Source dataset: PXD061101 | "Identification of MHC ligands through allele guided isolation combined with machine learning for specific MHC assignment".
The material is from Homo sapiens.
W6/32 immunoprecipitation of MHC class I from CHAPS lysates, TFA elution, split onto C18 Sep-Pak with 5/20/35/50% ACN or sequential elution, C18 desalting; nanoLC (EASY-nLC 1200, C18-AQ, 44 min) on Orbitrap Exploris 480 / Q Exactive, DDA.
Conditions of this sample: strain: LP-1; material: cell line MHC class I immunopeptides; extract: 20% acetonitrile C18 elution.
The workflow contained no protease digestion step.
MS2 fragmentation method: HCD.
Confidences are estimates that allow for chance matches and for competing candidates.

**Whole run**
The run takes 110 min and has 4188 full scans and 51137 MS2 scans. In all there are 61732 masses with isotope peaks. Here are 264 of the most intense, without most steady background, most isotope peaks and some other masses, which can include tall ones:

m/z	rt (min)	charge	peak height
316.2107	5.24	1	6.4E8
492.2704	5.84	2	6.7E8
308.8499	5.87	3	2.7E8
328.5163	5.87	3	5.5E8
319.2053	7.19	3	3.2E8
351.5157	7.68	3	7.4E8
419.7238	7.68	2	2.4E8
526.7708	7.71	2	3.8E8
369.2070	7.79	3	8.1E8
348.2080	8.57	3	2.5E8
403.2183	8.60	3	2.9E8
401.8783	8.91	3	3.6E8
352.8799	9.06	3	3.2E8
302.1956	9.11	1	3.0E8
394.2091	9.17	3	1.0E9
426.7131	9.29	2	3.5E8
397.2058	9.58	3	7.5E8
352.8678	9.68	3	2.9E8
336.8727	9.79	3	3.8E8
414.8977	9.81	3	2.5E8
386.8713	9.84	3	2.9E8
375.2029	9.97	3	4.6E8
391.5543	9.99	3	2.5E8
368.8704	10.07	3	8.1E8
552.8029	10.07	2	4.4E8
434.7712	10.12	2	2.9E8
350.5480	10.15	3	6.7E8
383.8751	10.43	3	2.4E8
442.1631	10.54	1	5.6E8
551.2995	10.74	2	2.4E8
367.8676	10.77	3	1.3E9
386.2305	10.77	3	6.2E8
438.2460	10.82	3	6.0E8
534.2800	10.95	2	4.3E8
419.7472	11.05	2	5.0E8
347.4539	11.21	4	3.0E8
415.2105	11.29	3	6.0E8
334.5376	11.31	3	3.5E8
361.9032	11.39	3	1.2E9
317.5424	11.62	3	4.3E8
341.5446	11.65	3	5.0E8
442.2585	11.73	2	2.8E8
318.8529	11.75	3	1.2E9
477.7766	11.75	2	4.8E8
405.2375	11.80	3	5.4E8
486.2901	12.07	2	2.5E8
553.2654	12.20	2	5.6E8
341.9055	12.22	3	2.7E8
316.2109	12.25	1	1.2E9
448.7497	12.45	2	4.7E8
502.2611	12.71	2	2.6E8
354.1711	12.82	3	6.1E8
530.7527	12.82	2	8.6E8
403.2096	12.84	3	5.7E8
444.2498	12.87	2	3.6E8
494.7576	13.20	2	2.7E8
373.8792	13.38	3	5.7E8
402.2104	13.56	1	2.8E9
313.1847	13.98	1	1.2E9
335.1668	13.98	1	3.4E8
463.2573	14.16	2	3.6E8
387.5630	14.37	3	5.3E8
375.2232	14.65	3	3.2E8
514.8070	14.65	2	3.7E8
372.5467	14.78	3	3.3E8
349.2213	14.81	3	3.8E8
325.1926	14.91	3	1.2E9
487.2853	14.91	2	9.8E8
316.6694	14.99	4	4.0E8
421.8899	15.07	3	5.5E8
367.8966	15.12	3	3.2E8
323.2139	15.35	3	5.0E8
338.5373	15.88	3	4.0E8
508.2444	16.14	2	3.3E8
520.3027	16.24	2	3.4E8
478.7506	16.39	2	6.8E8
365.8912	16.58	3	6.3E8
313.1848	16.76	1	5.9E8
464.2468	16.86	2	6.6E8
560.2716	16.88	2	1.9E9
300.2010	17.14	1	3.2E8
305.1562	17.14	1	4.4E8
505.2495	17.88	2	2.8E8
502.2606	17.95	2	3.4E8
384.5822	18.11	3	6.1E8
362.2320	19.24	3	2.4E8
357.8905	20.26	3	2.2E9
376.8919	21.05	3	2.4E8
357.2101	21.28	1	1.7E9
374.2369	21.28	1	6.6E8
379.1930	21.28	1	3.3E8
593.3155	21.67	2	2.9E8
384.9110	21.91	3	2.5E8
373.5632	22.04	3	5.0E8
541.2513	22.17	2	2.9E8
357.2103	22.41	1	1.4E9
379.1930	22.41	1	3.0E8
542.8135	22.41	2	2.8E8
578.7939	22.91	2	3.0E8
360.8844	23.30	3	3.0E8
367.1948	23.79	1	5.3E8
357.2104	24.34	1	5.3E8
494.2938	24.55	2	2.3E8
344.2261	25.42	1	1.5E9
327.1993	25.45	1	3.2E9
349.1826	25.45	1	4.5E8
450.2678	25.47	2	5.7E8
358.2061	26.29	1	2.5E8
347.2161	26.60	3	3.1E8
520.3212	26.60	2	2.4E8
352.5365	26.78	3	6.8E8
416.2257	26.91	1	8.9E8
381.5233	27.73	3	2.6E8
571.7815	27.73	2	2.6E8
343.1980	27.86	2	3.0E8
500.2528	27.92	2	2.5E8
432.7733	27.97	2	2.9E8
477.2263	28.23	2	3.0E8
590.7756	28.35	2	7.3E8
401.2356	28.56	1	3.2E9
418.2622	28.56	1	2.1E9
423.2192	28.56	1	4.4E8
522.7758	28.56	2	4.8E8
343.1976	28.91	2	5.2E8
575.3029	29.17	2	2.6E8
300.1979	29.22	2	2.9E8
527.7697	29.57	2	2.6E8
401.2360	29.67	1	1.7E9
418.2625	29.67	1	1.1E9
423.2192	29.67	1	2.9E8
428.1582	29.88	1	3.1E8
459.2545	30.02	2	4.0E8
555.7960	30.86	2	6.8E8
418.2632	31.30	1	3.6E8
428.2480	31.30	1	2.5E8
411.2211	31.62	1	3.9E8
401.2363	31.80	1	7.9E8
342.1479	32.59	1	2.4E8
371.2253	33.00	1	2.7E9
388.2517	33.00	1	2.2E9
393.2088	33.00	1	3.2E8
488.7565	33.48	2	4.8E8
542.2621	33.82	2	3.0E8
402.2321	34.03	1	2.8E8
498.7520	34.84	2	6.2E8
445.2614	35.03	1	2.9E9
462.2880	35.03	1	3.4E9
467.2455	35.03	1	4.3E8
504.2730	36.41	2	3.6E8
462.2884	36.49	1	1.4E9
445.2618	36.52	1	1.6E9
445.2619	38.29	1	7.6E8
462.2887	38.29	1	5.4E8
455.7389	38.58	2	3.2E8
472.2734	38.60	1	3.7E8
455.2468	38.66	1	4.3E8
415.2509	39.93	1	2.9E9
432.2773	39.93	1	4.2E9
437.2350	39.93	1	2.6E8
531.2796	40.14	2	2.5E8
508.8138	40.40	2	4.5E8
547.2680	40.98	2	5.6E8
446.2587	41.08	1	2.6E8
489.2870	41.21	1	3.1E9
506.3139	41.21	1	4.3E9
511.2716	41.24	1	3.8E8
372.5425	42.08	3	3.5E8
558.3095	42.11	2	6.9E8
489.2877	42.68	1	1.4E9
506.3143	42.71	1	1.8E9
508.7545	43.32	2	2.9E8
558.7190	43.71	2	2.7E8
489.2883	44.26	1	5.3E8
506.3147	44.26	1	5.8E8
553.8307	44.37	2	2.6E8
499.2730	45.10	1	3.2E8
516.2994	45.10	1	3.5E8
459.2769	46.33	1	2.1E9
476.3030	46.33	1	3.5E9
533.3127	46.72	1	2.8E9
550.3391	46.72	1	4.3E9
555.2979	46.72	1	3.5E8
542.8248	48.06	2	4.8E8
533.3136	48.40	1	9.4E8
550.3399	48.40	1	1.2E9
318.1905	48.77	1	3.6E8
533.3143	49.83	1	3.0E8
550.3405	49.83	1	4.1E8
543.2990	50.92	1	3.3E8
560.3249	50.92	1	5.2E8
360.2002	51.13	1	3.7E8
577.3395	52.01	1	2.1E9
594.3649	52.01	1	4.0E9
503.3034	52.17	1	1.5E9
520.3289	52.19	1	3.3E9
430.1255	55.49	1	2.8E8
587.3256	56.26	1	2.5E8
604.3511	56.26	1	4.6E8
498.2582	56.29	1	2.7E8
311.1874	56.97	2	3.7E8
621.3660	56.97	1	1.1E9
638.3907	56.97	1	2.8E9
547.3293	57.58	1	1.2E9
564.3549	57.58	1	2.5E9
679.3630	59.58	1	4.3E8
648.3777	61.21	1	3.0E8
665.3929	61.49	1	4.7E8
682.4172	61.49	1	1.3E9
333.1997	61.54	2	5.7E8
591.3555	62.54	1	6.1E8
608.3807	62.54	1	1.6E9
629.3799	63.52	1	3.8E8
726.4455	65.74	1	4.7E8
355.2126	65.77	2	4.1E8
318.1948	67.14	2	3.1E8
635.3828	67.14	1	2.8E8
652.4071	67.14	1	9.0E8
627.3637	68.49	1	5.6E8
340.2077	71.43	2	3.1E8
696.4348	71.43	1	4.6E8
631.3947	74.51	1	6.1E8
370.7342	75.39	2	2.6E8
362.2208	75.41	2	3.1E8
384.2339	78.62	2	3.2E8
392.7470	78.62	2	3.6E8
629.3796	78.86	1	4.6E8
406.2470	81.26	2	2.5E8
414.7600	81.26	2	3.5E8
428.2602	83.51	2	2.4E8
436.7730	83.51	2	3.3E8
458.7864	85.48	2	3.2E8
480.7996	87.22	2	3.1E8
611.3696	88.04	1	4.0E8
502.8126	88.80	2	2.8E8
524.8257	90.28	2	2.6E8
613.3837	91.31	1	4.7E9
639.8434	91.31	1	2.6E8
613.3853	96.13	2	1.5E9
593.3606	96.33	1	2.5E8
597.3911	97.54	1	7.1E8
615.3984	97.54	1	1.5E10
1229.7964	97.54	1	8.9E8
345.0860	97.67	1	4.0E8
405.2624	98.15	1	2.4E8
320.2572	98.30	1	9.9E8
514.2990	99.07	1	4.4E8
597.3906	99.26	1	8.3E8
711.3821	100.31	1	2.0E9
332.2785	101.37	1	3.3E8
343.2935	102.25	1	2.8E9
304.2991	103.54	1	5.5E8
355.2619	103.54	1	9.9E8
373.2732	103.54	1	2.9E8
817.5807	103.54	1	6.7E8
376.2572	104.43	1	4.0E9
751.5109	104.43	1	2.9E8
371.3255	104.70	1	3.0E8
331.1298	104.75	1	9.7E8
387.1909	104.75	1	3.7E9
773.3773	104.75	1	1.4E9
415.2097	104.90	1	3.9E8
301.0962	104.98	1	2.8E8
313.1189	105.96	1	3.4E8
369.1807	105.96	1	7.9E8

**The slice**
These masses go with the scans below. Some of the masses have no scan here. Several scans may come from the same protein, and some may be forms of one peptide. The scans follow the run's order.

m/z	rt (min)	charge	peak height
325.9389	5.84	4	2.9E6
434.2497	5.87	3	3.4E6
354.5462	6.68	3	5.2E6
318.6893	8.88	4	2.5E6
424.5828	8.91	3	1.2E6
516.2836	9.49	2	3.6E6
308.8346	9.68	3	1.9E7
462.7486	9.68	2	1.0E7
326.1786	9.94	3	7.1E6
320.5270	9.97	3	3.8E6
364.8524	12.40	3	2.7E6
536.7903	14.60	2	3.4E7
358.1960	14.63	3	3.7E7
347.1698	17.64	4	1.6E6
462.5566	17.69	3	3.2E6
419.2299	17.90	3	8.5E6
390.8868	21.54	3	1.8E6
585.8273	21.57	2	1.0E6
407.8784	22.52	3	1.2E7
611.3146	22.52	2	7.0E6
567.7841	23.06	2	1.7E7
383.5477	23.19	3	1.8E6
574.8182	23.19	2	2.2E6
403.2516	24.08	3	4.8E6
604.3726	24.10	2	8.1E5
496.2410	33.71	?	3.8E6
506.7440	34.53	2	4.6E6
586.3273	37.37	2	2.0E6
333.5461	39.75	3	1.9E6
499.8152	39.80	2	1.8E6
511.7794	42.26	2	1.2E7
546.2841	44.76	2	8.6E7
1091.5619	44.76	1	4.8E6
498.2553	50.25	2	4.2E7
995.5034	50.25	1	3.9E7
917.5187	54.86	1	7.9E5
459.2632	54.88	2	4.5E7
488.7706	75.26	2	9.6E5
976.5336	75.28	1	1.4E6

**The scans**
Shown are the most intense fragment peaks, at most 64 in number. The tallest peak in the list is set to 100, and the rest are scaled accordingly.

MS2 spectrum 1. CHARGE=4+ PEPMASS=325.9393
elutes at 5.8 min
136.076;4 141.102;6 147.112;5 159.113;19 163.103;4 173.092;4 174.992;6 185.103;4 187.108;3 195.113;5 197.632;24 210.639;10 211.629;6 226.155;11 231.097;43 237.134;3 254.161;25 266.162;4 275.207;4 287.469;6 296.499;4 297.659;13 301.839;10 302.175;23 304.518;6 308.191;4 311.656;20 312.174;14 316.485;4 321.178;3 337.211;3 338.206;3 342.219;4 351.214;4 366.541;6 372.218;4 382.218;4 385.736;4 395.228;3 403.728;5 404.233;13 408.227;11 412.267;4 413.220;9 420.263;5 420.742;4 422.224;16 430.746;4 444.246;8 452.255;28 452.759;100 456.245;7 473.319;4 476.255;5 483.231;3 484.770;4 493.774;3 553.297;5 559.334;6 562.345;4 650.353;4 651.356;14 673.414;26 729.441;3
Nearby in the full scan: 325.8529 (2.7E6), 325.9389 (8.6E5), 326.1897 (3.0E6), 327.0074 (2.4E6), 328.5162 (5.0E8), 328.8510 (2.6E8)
Candidates:
1. SVKEQGLFHKK | 90%
Protein: Intermembrane lipid transfer protein VPS13C (VPS13C, Q709C8)
Ion assignments: 147.112 y1 | 159.113 a2 | 187.108 b2 | 275.207 y2 | 372.218 y9(3+) | 412.267 y3 | 420.742 y7-NH3(2+) | 444.246 b4 | 484.770 y8-H2O(2+) | 493.774 y8(2+) | 559.334 y4 | 729.441 y6

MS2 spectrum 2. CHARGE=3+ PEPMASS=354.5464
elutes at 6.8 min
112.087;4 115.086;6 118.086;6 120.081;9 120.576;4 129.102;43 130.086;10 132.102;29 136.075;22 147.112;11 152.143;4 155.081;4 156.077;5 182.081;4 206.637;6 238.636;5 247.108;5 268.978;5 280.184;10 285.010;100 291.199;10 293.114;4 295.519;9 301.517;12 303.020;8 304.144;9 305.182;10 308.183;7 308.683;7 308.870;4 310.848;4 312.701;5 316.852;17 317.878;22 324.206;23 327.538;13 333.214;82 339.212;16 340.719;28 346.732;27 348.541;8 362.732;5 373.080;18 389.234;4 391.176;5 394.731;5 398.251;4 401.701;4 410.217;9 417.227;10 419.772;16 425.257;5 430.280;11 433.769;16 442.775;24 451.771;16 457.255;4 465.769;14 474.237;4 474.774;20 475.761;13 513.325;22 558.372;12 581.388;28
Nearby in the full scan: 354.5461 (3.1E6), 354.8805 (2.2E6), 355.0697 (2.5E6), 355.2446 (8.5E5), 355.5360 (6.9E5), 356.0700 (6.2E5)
Candidates:
1. M[+15.9949]RSLKRAAL | 90%
Protein: tRNA (guanine(37)-N(1))-methyltransferase (TRMT5, Q32P41)
Ion assignments: 112.087 immonium R-NH3 | 132.102 y1 | 304.144 b2 | 333.214 p-CH4SO(3+) | 348.541 p-H2O(3+) | 391.176 b3 | 394.731 b6(2+) | 430.280 y4 | 457.255 b8-NH3(2+) | 465.769 b8(2+) | 558.372 y5

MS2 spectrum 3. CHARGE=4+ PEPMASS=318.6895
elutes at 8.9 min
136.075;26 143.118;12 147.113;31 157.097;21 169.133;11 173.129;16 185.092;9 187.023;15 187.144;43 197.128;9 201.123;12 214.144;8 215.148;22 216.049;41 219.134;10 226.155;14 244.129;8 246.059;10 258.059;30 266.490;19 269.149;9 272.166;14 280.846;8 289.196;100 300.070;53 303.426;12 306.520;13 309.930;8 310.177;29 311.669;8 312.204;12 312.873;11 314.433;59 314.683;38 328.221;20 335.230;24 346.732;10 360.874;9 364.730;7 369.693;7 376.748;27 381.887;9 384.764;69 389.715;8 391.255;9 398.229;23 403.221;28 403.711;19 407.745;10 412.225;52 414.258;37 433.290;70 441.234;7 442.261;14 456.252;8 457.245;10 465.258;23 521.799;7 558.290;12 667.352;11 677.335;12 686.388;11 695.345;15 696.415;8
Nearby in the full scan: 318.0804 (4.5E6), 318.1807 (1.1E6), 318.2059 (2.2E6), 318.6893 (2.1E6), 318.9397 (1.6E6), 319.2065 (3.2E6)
Candidates:
1. KTIDKKTFYK | 99%
Protein: Transcription initiation factor TFIID subunit 7 (TAF7, Q15545)
Ion assignments: 136.075 immonium Y | 147.113 y1 | 272.166 y6(3+) | 310.177 y2 | 314.433 p-NH3(4+) | 314.683 p-NH3(4+) iso1 | 381.887 y9(3+) | 407.745 y6(2+) | 441.234 b4-NH3 | 456.252 y7-H2O(2+) | 457.245 y3 | 465.258 y7(2+) | 521.799 y8(2+) | 558.290 y4 | 686.388 y5

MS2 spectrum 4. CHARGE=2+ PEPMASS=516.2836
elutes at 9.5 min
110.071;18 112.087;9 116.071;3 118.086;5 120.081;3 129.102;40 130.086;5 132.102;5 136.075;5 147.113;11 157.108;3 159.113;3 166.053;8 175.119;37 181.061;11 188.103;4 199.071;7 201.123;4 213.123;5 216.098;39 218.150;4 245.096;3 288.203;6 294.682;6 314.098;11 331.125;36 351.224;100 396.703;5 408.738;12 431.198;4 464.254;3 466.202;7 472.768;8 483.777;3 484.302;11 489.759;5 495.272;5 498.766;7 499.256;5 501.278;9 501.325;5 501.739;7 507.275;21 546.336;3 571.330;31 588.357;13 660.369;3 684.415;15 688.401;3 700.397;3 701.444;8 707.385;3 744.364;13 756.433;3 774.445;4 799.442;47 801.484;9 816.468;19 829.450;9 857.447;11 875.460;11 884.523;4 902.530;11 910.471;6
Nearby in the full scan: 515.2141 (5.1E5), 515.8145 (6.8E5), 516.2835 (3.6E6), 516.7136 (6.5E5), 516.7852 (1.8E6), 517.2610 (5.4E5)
Candidates:
1. SQDLSGRLR | 99%
Protein: DNA dC->dU-editing enzyme APOBEC-3G (APOBEC3G, Q9HC16)
Ion assignments: 112.087 immonium R-NH3 | 157.108 y1-H2O | 175.119 y1 | 188.103 a2 | 199.071 b2-NH3 | 201.123 internal-LS | 216.098 b2 | 288.203 y2 | 294.682 y5(2+) | 314.098 b3-NH3 | 331.125 b3 | 351.224 y6(2+) | 408.738 y7(2+) | 464.254 y8-NH3(2+) | 472.768 y8(2+) | 484.302 y4-NH3 | 501.325 y4 | 507.275 p-H2O(2+) | 571.330 y5-NH3 | 588.357 y5 | 684.415 y6-NH3 | 701.444 y6 | 744.364 b7 | 799.442 y7-NH3 | 816.468 y7 | 829.450 a8 | 857.447 b8

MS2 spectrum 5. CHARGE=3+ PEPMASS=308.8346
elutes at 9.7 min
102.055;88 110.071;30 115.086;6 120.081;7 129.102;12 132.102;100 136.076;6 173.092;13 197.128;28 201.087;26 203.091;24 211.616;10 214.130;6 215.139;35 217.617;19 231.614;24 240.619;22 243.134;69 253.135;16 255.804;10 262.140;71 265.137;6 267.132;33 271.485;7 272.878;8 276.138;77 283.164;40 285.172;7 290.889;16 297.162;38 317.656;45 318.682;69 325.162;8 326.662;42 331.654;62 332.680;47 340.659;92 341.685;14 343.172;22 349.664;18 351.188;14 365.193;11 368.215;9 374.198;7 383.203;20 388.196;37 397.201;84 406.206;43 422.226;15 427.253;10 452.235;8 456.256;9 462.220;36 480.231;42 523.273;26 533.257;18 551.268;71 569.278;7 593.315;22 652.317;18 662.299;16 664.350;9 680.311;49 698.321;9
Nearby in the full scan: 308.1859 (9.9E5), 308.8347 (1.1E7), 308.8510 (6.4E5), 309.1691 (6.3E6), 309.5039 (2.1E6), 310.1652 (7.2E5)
Candidates:
1. LEGRHAEL | 99%
Protein: DNA dC->dU-editing enzyme APOBEC-3G (APOBEC3G, Q9HC16)
Ion assignments: 102.055 immonium E | 110.071 immonium H | 132.102 y1 | 215.139 a2 | 243.134 b2 | 297.162 b5(2+) | 325.162 internal-EGR-H2O | 332.680 b6(2+) | 341.685 y6(2+) | 343.172 internal-EGR | 351.188 internal-GRH | 388.196 b7-H2O(2+) | 397.201 b7(2+) | 406.206 y7(2+) | 422.226 internal-GRHA | 456.256 b4 | 480.231 internal-EGRH | 593.315 b5 | 664.350 b6

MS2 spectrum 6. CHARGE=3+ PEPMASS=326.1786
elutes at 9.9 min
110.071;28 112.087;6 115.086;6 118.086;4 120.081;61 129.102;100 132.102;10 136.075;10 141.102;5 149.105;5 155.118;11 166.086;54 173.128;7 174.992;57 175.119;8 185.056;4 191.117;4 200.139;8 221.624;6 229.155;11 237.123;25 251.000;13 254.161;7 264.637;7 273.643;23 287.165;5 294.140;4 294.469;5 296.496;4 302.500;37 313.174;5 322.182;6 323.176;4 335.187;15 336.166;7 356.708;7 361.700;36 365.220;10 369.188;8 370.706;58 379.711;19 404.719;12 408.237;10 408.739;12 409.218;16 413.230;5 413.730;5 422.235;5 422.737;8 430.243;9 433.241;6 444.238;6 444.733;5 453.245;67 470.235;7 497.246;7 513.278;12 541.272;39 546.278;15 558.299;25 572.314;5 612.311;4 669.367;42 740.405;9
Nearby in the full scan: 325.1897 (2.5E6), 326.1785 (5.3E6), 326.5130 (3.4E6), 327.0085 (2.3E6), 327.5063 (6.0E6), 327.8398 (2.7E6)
Candidates:
1. APRDTAKAF | 99%
Protein: Rotatin (RTTN, Q86VV8)
Ion assignments: 112.087 immonium R-NH3 | 120.081 immonium F | 141.102 a2 | 166.086 y1 | 237.123 y2 | 302.500 y8(3+) | 361.700 b7-H2O(2+) | 365.220 y3 | 369.188 internal-PRD | 370.706 b7(2+) | 404.719 y7(2+) | 444.238 y8-H2O(2+) | 444.733 y8-NH3(2+) | 453.245 y8(2+) | 470.235 internal-PRDT | 513.278 a5 | 541.272 b5 | 612.311 b6 | 669.367 internal-PRDTAK | 740.405 b7

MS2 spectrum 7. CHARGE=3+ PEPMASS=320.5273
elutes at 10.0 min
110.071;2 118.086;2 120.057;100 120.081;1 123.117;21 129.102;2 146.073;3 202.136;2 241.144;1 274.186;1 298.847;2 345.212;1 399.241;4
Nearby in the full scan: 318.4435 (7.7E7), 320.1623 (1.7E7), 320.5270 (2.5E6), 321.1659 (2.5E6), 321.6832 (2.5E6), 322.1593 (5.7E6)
Candidates:
1. VLHAPPPTK | 45%
2. KKQGWITV | 5%
More than one sequence is compatible with the scan.
Protein: ETS translocation variant 5 (ETV5, P41161), if the peptide is right
Ion assignments for the leading candidate: 110.071 immonium H | 129.102 y1-H2O | 345.212 y3

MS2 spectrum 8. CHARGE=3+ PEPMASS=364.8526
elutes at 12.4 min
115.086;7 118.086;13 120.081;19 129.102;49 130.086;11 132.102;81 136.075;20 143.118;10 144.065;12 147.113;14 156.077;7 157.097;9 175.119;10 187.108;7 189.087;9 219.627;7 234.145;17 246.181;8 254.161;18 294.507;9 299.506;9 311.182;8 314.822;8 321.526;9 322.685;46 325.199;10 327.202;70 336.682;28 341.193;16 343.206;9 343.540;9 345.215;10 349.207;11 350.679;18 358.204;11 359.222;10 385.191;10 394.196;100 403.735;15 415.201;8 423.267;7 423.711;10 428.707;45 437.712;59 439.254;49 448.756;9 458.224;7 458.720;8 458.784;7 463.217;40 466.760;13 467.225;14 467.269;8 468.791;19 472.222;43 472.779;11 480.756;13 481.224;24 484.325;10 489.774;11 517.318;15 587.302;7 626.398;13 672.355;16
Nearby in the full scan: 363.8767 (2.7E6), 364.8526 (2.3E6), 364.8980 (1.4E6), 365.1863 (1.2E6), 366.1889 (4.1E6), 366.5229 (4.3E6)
Candidates:
1. SPRPPHDSSL | 99%
Protein: Rotatin (RTTN, Q86VV8)
Ion assignments: 132.102 y1 | 157.097 a2 | 219.627 b4(2+) | 336.682 b6(2+) | 341.193 b3 | 385.191 b7-H2O(2+) | 394.196 b7(2+) | 428.707 b8-H2O(2+) | 437.712 b8(2+) | 472.222 b9-H2O(2+) | 481.224 b9(2+) | 672.355 b6

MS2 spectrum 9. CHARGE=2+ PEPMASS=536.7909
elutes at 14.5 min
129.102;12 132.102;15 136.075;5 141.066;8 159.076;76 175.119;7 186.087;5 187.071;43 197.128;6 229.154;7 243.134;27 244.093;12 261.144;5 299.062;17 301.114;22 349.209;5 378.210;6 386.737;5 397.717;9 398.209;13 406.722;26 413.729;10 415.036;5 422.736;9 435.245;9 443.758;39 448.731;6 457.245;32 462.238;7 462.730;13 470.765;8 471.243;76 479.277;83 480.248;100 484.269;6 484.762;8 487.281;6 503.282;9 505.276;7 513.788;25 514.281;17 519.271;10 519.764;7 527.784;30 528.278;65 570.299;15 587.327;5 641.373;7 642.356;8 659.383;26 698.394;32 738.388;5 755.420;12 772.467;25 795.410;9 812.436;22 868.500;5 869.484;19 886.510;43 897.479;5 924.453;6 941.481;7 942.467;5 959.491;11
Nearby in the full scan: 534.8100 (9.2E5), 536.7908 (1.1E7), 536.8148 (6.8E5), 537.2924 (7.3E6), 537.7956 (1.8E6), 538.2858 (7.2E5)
Candidates:
1. DANLRKNEL | 99%
Protein: Protein Hook homolog 3 (HOOK3, Q86VS8)
Ion assignments: 132.102 y1 | 159.076 a2 | 186.087 internal-AN | 187.071 b2 | 243.134 y2-H2O | 244.093 internal-NE | 261.144 y2 | 301.114 b3 | 386.737 y6(2+) | 397.717 b7-H2O(2+) | 398.209 b7-NH3(2+) | 406.722 b7(2+) | 435.245 y7-NH3(2+) | 443.758 y7(2+) | 462.238 b8-H2O(2+) | 462.730 b8-NH3(2+) | 470.765 y8-NH3(2+) | 471.243 b8(2+) | 479.277 y8(2+) | 503.282 y4 | 527.784 p-H2O(2+) | 528.278 p-NH3(2+) | 570.299 b5 | 641.373 y5-H2O | 642.356 y5-NH3 | 659.383 y5 | 698.394 b6 | 772.467 y6 | 795.410 b7-NH3 | 812.436 b7 | 868.500 y7-H2O | 869.484 y7-NH3 | 886.510 y7 | 924.453 b8-NH3 | 941.481 b8

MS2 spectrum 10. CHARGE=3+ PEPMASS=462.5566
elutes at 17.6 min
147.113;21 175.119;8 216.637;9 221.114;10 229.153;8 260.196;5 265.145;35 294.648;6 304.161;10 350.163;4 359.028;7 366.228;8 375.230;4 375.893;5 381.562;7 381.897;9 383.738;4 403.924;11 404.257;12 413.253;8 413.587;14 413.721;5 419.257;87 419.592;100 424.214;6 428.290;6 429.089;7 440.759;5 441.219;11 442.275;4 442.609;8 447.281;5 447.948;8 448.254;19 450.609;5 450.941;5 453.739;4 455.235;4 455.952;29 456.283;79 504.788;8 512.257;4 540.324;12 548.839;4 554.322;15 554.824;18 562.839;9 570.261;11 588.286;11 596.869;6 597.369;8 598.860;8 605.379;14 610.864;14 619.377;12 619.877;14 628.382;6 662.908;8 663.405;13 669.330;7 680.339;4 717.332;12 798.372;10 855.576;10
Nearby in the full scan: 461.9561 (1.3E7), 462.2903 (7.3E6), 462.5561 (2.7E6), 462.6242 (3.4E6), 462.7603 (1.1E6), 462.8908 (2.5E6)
Candidates:
1. DNRPSVEFHER | 90%
Protein: WW domain-binding protein 4 (WBP4, O75554)
Ion assignments: 175.119 y1 | 221.114 y3(2+) | 294.648 y4(2+) | 304.161 y2 | 350.163 y5-H2O(2+) | 424.214 y10(3+) | 441.219 y3 | 570.261 b5 | 588.286 y4 | 669.330 b6 | 717.332 y5 | 798.372 b7

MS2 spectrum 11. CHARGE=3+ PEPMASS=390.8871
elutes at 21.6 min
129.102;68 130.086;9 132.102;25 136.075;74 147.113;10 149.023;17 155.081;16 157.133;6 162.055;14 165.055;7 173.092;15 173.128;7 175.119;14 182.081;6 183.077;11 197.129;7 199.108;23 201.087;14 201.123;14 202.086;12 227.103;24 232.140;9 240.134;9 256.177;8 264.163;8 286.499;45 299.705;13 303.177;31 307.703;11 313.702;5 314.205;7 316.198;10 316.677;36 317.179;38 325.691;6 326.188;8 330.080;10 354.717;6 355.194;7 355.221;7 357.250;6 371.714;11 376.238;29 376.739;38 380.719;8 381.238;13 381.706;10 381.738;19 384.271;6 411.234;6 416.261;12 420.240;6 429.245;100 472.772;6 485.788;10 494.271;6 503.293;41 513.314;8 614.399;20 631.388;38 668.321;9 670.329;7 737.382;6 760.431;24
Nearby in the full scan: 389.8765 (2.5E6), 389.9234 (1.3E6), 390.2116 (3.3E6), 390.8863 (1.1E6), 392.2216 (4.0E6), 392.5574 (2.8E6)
Candidates:
1. EALPEKSLAGR | 99%
Protein: T-complex protein 11-like protein 2 (TCP11L2, Q8N4U5)
Ion assignments: 173.092 a2 | 175.119 y1 | 183.077 b2-H2O | 201.087 b2 | 232.140 y2 | 286.499 y8(3+) | 303.177 y3 | 316.198 y6(2+) | 371.714 y7-H2O(2+) | 380.719 y7(2+) | 416.261 y4 | 420.240 y8-H2O(2+) | 429.245 y8(2+) | 485.788 y9(2+) | 503.293 y5 | 631.388 y6 | 737.382 b7-H2O | 760.431 y7

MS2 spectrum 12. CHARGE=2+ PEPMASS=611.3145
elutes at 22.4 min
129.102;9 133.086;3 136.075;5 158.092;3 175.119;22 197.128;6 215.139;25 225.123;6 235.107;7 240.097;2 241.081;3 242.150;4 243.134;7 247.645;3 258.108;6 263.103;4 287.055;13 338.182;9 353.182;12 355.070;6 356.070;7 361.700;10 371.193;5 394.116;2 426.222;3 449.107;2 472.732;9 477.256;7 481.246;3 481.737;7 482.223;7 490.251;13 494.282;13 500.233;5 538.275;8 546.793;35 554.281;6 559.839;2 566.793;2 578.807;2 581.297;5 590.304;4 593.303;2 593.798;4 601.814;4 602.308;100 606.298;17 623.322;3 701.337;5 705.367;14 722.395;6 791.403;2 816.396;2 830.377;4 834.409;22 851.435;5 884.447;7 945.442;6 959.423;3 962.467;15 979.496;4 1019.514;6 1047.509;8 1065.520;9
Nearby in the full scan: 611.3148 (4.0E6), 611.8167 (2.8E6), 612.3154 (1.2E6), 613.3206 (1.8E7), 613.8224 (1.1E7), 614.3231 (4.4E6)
Candidates:
1. LEELNERYR | 85%
Protein: Tight junction-associated protein 1 (TJAP1, Q5JTD0)
Ion assignments: 136.075 immonium Y | 158.092 y1-NH3 | 175.119 y1 | 215.139 a2 | 225.123 b2-H2O | 243.134 b2 | 338.182 y2 | 477.256 y3-NH3 | 481.246 y7-H2O(2+) | 481.737 y7-NH3(2+) | 490.251 y7(2+) | 494.282 y3 | 581.297 b5-H2O | 602.308 p-H2O(2+) | 606.298 y4-NH3 | 623.322 y4 | 884.447 b7 | 962.467 y7-NH3 | 979.496 y7 | 1019.514 a8 | 1047.509 b8

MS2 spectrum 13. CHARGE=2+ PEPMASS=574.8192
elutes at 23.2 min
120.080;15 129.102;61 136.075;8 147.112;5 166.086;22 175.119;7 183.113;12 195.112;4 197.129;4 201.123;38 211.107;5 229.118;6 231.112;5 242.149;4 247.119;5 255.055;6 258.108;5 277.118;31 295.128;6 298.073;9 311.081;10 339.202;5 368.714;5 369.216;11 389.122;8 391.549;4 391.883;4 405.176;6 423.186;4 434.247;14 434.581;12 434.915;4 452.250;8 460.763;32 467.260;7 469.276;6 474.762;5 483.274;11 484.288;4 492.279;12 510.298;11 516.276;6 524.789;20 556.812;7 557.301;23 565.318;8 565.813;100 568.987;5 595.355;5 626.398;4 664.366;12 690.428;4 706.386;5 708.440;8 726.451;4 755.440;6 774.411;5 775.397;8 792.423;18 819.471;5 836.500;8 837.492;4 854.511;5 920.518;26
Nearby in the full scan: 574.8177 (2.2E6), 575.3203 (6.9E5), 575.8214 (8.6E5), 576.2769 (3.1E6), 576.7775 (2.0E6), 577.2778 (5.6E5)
Candidates:
1. EVKQKLQEF | 99%
Protein: Histone deacetylase 9 (HDAC9, Q9UKV0)
Ion assignments: 120.080 immonium F | 166.086 y1 | 201.123 a2 | 211.107 b2-H2O | 229.118 b2 | 242.149 internal-LQ | 258.108 internal-QE | 277.118 y2-H2O | 295.128 y2 | 339.202 b3-H2O | 405.176 y3-H2O | 423.186 y3 | 452.250 y7-NH3(2+) | 460.763 y7(2+) | 467.260 b4-H2O | 483.274 b8-H2O(2+) | 492.279 b8(2+) | 510.298 y8(2+) | 565.813 p-H2O(2+) | 595.355 b5-H2O | 664.366 y5 | 708.440 b6-H2O | 726.451 b6 | 774.411 y6-H2O | 775.397 y6-NH3 | 792.423 y6 | 836.500 b7-H2O | 854.511 b7 | 920.518 y7

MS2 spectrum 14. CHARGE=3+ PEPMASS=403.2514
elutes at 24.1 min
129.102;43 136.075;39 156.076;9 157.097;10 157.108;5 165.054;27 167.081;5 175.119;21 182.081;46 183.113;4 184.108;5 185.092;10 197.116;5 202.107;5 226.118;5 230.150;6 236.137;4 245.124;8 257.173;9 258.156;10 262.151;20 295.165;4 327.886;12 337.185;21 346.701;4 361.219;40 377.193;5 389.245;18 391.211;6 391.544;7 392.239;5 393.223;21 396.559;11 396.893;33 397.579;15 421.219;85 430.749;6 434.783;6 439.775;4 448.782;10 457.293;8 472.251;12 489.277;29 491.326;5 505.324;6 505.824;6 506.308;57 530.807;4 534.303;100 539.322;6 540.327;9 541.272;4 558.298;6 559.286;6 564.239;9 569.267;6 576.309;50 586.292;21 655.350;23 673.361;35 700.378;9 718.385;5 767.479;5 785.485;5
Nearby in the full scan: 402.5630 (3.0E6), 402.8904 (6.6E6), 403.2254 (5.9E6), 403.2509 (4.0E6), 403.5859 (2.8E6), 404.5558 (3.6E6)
Candidates:
1. KTKSLNKLLY | 90%
Protein: E3 ubiquitin-protein ligase listerin (LTN1, O94822)
Ion assignments: 136.075 immonium Y | 182.081 y1 | 230.150 b2 | 295.165 y2 | 392.239 b7-NH3(2+) | 397.579 p-NH3(3+) | 448.782 b8-NH3(2+) | 457.293 b8(2+) | 505.324 b9-NH3(2+) | 505.824 b9-NH3(2+) iso1 | 540.327 y9(2+)

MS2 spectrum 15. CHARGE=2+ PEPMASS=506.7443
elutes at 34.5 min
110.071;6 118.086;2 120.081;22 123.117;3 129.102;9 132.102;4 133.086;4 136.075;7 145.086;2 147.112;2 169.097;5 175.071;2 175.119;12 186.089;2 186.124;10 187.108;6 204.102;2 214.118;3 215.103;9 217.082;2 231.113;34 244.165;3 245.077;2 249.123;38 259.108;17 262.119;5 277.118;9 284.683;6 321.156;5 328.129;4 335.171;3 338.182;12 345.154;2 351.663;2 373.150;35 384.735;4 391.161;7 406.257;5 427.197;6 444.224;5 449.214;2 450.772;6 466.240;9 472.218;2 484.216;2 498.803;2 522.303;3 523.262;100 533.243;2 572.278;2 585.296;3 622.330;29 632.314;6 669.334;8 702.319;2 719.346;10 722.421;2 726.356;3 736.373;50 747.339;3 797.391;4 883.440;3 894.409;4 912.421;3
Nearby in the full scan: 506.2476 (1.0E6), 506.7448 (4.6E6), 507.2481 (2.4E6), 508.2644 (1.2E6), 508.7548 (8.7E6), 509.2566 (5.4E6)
Candidates:
1. EFNVGQYR | 99%
Protein: 6-phosphofructo-2-kinase/fructose-2,6-bisphosphatase 4 (PFKFB4, Q16877)
Ion assignments: 120.081 immonium F | 136.075 immonium Y | 175.119 y1 | 186.124 internal-NV-CO | 214.118 internal-NV | 249.123 a2 | 259.108 b2-H2O | 262.119 internal-FN | 277.118 b2 | 321.156 y2-NH3 | 338.182 y2 | 373.150 b3-H2O | 391.161 b3 | 449.214 y3-NH3 | 466.240 y3 | 472.218 b4-H2O | 523.262 y4 | 622.330 y5 | 719.346 y6-NH3 | 736.373 y6 | 883.440 y7

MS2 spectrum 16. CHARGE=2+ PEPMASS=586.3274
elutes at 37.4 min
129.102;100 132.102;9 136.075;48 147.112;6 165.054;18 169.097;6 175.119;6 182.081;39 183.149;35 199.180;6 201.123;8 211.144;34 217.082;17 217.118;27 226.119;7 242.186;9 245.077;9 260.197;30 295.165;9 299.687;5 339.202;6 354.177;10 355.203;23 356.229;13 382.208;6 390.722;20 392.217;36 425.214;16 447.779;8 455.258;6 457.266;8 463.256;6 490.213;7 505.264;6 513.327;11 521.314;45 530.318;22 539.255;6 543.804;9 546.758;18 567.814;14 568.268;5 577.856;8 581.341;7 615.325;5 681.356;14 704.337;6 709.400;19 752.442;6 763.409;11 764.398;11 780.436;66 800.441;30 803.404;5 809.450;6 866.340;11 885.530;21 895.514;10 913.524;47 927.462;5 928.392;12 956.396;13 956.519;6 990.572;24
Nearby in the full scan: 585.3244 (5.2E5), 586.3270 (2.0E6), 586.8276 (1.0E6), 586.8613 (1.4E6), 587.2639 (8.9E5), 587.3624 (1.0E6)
Candidates:
1. KLNPQQAPLY | 99%
Protein: A-kinase anchor protein 13 (AKAP13, Q12802)
Ion assignments: 136.075 immonium Y | 182.081 y1 | 242.186 b2 | 295.165 y2 | 339.202 b3-NH3 | 354.177 internal-PQQ | 355.203 b6(2+) | 356.229 b3 | 382.208 b7-NH3(2+) | 390.722 b7(2+) | 392.217 y3 | 425.214 internal-PQQA | 463.256 y4 | 581.341 b5 | 709.400 b6 | 752.442 a7 | 763.409 b7-NH3 | 780.436 b7 | 990.572 b9

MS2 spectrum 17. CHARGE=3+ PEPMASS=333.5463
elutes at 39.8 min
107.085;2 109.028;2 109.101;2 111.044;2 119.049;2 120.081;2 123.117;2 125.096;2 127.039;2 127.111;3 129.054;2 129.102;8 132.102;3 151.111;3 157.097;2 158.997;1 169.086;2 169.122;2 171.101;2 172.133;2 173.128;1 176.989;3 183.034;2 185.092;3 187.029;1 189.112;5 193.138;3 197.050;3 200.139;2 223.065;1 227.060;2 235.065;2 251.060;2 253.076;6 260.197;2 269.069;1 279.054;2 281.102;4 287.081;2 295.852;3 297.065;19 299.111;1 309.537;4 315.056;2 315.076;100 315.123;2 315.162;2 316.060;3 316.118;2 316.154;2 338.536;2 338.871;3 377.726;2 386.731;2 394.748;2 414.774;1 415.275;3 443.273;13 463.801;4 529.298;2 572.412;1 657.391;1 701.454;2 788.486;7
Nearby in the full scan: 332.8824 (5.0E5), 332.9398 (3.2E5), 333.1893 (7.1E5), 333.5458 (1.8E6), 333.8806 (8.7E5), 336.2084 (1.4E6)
Candidates:
1. LPSEAKLKL | 90%
Protein: Plakophilin-2 (PKP2, Q99959)
Ion assignments: 132.102 y1 | 260.197 y2 | 295.852 y8(3+) | 394.748 y7(2+) | 443.273 y8(2+) | 572.412 y5 | 701.454 y6 | 788.486 y7

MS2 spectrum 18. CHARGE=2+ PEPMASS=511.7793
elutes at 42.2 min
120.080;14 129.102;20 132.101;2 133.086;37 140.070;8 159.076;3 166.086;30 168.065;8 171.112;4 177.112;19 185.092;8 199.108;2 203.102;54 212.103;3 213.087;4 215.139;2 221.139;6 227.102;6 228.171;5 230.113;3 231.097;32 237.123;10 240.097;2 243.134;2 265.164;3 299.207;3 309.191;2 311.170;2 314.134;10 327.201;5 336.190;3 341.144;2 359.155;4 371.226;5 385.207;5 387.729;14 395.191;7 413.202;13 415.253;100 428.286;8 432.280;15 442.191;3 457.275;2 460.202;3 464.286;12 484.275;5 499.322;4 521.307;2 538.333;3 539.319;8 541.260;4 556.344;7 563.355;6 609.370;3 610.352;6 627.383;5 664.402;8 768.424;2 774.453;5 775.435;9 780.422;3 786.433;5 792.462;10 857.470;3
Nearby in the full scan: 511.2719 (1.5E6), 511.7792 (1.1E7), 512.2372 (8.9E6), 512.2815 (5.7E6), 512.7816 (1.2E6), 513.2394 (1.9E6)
Candidates:
1. TEQTVKVAF | 99%
Protein: Intermembrane lipid transfer protein VPS13C (VPS13C, Q709C8)
Ion assignments: 120.080 immonium F | 166.086 y1 | 203.102 a2 | 213.087 b2-H2O | 231.097 b2 | 237.123 y2 | 299.207 internal-KVA | 336.190 y3 | 341.144 b3-H2O | 359.155 b3 | 385.207 b7-NH3(2+) | 387.729 y7-H2O(2+) | 428.286 internal-TVKV | 442.191 b4-H2O | 457.275 internal-QTVK | 460.202 b4 | 464.286 y4 | 541.260 b5-H2O | 563.355 y5 | 664.402 y6 | 768.424 b7-H2O | 774.453 y7-H2O | 775.435 y7-NH3 | 786.433 b7 | 792.462 y7 | 857.470 b8

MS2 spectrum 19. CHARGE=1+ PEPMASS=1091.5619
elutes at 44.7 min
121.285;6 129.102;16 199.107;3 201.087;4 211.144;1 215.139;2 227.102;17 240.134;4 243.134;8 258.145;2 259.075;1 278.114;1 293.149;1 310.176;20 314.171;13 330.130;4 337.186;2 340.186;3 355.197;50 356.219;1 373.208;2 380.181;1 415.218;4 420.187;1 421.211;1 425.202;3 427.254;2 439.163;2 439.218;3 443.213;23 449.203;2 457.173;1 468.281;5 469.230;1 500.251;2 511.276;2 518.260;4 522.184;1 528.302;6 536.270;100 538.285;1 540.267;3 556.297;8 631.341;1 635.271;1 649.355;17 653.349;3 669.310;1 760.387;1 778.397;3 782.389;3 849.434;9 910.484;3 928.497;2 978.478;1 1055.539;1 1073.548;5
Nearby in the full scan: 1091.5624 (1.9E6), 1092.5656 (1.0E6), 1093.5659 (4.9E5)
Candidates:
1. LEAELPEKY | 99%
Protein: Plakophilin-2 (PKP2, Q99959)
Ion assignments: 199.107 internal-PE-CO | 201.087 internal-EA | 211.144 internal-LP | 215.139 a2 | 227.102 internal-PE | 240.134 internal-EK-H2O | 243.134 b2 | 258.145 internal-EK | 310.176 y2 | 314.171 b3 | 330.130 internal-EAE | 337.186 internal-PEK-H2O | 340.186 internal-ELP | 355.197 internal-PEK | 415.218 a4 | 421.211 y3-H2O | 425.202 b4-H2O | 439.218 y3 | 443.213 b4 | 468.281 internal-LPEK | 469.230 internal-ELPE | 518.260 y4-H2O | 528.302 a5 | 536.270 y4 | 538.285 b5-H2O | 556.297 b5 | 631.341 y5-H2O | 649.355 y5 | 653.349 b6 | 760.387 y6-H2O | 778.397 y6 | 782.389 b7 | 849.434 y7 | 910.484 b8 | 978.478 y8 | 1073.548 p-H2O

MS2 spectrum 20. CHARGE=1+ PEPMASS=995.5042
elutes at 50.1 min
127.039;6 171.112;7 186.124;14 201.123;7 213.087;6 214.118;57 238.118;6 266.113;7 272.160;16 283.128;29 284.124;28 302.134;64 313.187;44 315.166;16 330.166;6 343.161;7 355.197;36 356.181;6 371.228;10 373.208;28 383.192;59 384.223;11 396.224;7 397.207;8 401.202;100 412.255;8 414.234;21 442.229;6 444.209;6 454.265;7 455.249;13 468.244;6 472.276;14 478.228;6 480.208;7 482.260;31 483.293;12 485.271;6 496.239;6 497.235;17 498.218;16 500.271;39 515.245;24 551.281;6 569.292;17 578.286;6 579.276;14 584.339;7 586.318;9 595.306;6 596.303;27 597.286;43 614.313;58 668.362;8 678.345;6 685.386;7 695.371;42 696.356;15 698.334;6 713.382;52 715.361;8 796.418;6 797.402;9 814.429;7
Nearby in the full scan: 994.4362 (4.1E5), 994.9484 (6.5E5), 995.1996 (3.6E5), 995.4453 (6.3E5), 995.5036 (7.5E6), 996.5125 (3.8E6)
Candidates:
1. ETAVVNVTY | 99%
Protein: Insulin-like growth factor 2 mRNA-binding protein 1 (IGF2BP1, Q9NZI8) (or a close relative)
Ion assignments: 171.112 internal-AV | 186.124 internal-VN-CO | 201.123 internal-VT | 214.118 internal-VN | 272.160 internal-TAV | 283.128 y2 | 302.134 b3 | 313.187 internal-VVN | 315.166 internal-NVT | 371.228 internal-TAVV | 373.208 a4 | 383.192 b4-H2O | 384.223 internal-AVVN | 401.202 b4 | 412.255 internal-VVNV | 414.234 internal-VNVT | 472.276 a5 | 478.228 y4-H2O | 482.260 b5-H2O | 496.239 y4 | 500.271 b5 | 578.286 y5-NH3 | 586.318 a6 | 595.306 y5 | 596.303 b6-H2O | 597.286 b6-NH3 | 614.313 b6 | 685.386 a7 | 695.371 b7-H2O | 696.356 b7-NH3 | 713.382 b7 | 796.418 b8-H2O | 797.402 b8-NH3 | 814.429 b8

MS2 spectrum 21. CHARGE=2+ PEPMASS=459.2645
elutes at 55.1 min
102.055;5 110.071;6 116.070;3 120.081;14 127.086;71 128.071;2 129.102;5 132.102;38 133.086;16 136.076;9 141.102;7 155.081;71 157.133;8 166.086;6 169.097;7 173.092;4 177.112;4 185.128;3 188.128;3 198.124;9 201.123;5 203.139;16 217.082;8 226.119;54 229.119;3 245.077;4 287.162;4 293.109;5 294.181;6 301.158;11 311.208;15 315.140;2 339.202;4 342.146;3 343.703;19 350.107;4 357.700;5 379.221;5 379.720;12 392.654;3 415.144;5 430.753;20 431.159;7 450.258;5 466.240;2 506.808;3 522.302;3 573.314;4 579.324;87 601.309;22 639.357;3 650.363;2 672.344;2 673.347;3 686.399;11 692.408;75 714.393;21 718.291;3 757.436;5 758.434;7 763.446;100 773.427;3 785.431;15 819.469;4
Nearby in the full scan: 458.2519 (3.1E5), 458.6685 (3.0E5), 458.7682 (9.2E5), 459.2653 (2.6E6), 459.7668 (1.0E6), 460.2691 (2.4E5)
Candidates:
1. GPALGRSFL | 99%
Protein: CD70 antigen (CD70, P32970)
Ion assignments: 120.081 immonium F | 127.086 a2 | 132.102 y1 | 141.102 internal-PA-CO | 155.081 b2 | 157.133 internal-AL-CO | 169.097 internal-PA | 185.128 internal-AL | 198.124 a3 | 226.119 b3 | 311.208 a4 | 339.202 b4 | 430.753 y8(2+) | 450.258 p-H2O(2+) | 522.302 y4 | 579.324 y5 | 639.357 b7 | 692.408 y6 | 763.446 y7

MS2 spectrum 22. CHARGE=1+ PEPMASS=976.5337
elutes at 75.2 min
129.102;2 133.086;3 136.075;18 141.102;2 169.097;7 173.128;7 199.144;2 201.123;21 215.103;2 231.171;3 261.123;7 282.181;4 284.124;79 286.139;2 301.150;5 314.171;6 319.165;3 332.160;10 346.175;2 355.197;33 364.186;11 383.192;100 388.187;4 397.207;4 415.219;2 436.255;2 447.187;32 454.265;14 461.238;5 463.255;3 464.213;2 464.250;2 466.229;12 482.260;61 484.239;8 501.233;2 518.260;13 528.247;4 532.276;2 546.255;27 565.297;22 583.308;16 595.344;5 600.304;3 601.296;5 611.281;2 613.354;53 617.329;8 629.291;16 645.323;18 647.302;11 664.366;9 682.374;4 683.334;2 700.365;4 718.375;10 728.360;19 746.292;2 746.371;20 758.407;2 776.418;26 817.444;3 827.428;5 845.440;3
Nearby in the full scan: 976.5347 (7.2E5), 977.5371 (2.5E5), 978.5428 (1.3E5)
Candidates:
1. TVYPADVVL | 99%
Protein: Uridine-cytidine kinase 2 (UCK2, Q9BZX2)
Ion assignments: 136.075 immonium Y | 173.128 a2 | 201.123 b2 | 231.171 y2 | 284.124 internal-PAD | 286.139 internal-ADV | 314.171 internal-DVV | 332.160 internal-YPA | 364.186 b3 | 383.192 internal-PADV | 447.187 internal-YPAD | 461.238 b4 | 482.260 internal-PADVV | 532.276 b5 | 595.344 y6-H2O | 613.354 y6 | 629.291 b6-H2O | 647.302 b6 | 718.375 a7 | 728.360 b7-H2O | 746.371 b7 | 758.407 y7-H2O | 776.418 y7 | 817.444 a8 | 827.428 b8-H2O | 845.440 b8

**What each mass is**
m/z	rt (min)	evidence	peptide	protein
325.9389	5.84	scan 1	SVKEQGLFHKK	VPS13C
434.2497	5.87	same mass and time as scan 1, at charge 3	SVKEQGLFHKK	VPS13C
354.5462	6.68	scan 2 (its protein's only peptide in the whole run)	M[+15.9949]RSLKRAAL	TRMT5 (rests on one peptide)
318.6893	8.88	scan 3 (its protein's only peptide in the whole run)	KTIDKKTFYK	TAF7 (rests on one peptide)
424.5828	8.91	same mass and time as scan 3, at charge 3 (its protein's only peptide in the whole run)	KTIDKKTFYK	TAF7 (rests on one peptide)
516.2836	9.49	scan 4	SQDLSGRLR	APOBEC3G
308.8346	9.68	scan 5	LEGRHAEL	APOBEC3G
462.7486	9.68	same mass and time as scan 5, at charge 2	LEGRHAEL	APOBEC3G
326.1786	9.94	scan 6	APRDTAKAF	RTTN
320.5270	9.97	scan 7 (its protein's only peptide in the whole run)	VLHAPPPTK (only a guess)	ETV5, if the peptide is right (rests on one peptide)
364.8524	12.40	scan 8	SPRPPHDSSL	RTTN
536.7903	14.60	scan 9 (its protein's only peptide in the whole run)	DANLRKNEL	HOOK3 (rests on one peptide)
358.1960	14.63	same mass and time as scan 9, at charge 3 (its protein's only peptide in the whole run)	DANLRKNEL	HOOK3 (rests on one peptide)
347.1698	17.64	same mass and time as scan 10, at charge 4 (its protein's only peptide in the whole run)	DNRPSVEFHER	WBP4 (rests on one peptide)
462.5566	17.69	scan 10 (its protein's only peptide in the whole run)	DNRPSVEFHER	WBP4 (rests on one peptide)
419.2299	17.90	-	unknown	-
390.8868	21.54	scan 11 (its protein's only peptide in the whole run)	EALPEKSLAGR	TCP11L2 (rests on one peptide)
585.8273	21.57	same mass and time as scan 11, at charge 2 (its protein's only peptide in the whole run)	EALPEKSLAGR	TCP11L2 (rests on one peptide)
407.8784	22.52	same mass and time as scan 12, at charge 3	LEELNERYR	TJAP1
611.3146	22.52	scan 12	LEELNERYR	TJAP1
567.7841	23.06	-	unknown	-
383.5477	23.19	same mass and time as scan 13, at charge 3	EVKQKLQEF	HDAC9
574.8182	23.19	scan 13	EVKQKLQEF	HDAC9
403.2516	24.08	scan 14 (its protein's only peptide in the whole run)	KTKSLNKLLY	LTN1 (rests on one peptide)
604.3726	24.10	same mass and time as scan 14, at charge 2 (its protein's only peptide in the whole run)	KTKSLNKLLY	LTN1 (rests on one peptide)
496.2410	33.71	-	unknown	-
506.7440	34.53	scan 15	EFNVGQYR	PFKFB4
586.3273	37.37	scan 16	KLNPQQAPLY	AKAP13
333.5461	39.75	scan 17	LPSEAKLKL	PKP2
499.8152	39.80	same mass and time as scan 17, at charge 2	LPSEAKLKL	PKP2
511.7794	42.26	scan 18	TEQTVKVAF	VPS13C
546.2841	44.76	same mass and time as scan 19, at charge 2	LEAELPEKY	PKP2
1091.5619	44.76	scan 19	LEAELPEKY	PKP2
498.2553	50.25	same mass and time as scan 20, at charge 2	ETAVVNVTY	IGF2BP1 (or a close relative)
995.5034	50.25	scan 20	ETAVVNVTY	IGF2BP1 (or a close relative)
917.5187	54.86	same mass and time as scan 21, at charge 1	GPALGRSFL	CD70
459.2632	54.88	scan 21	GPALGRSFL	CD70
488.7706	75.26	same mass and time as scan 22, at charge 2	TVYPADVVL	UCK2
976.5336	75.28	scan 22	TVYPADVVL	UCK2

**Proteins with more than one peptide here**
- Scans 1 and 18: 2 peptides of Intermembrane lipid transfer protein VPS13C (VPS13C, Q709C8). These scans cover residues 1012-1020 and 3690-3700 of its 3753 residues.
- Scans 4 and 5: 2 peptides of DNA dC->dU-editing enzyme APOBEC-3G (APOBEC3G, Q9HC16). These scans cover residues 253-260 and 368-376 of its 384 residues.
- Scans 6 and 8: 2 peptides of Rotatin (RTTN, Q86VV8). These scans cover residues 1589-1598 and 1628-1636 of its 2226 residues.
- Scans 17 and 19: 2 peptides of Plakophilin-2 (PKP2, Q99959). These scans cover residues 32-40 and 618-626 of its 881 residues.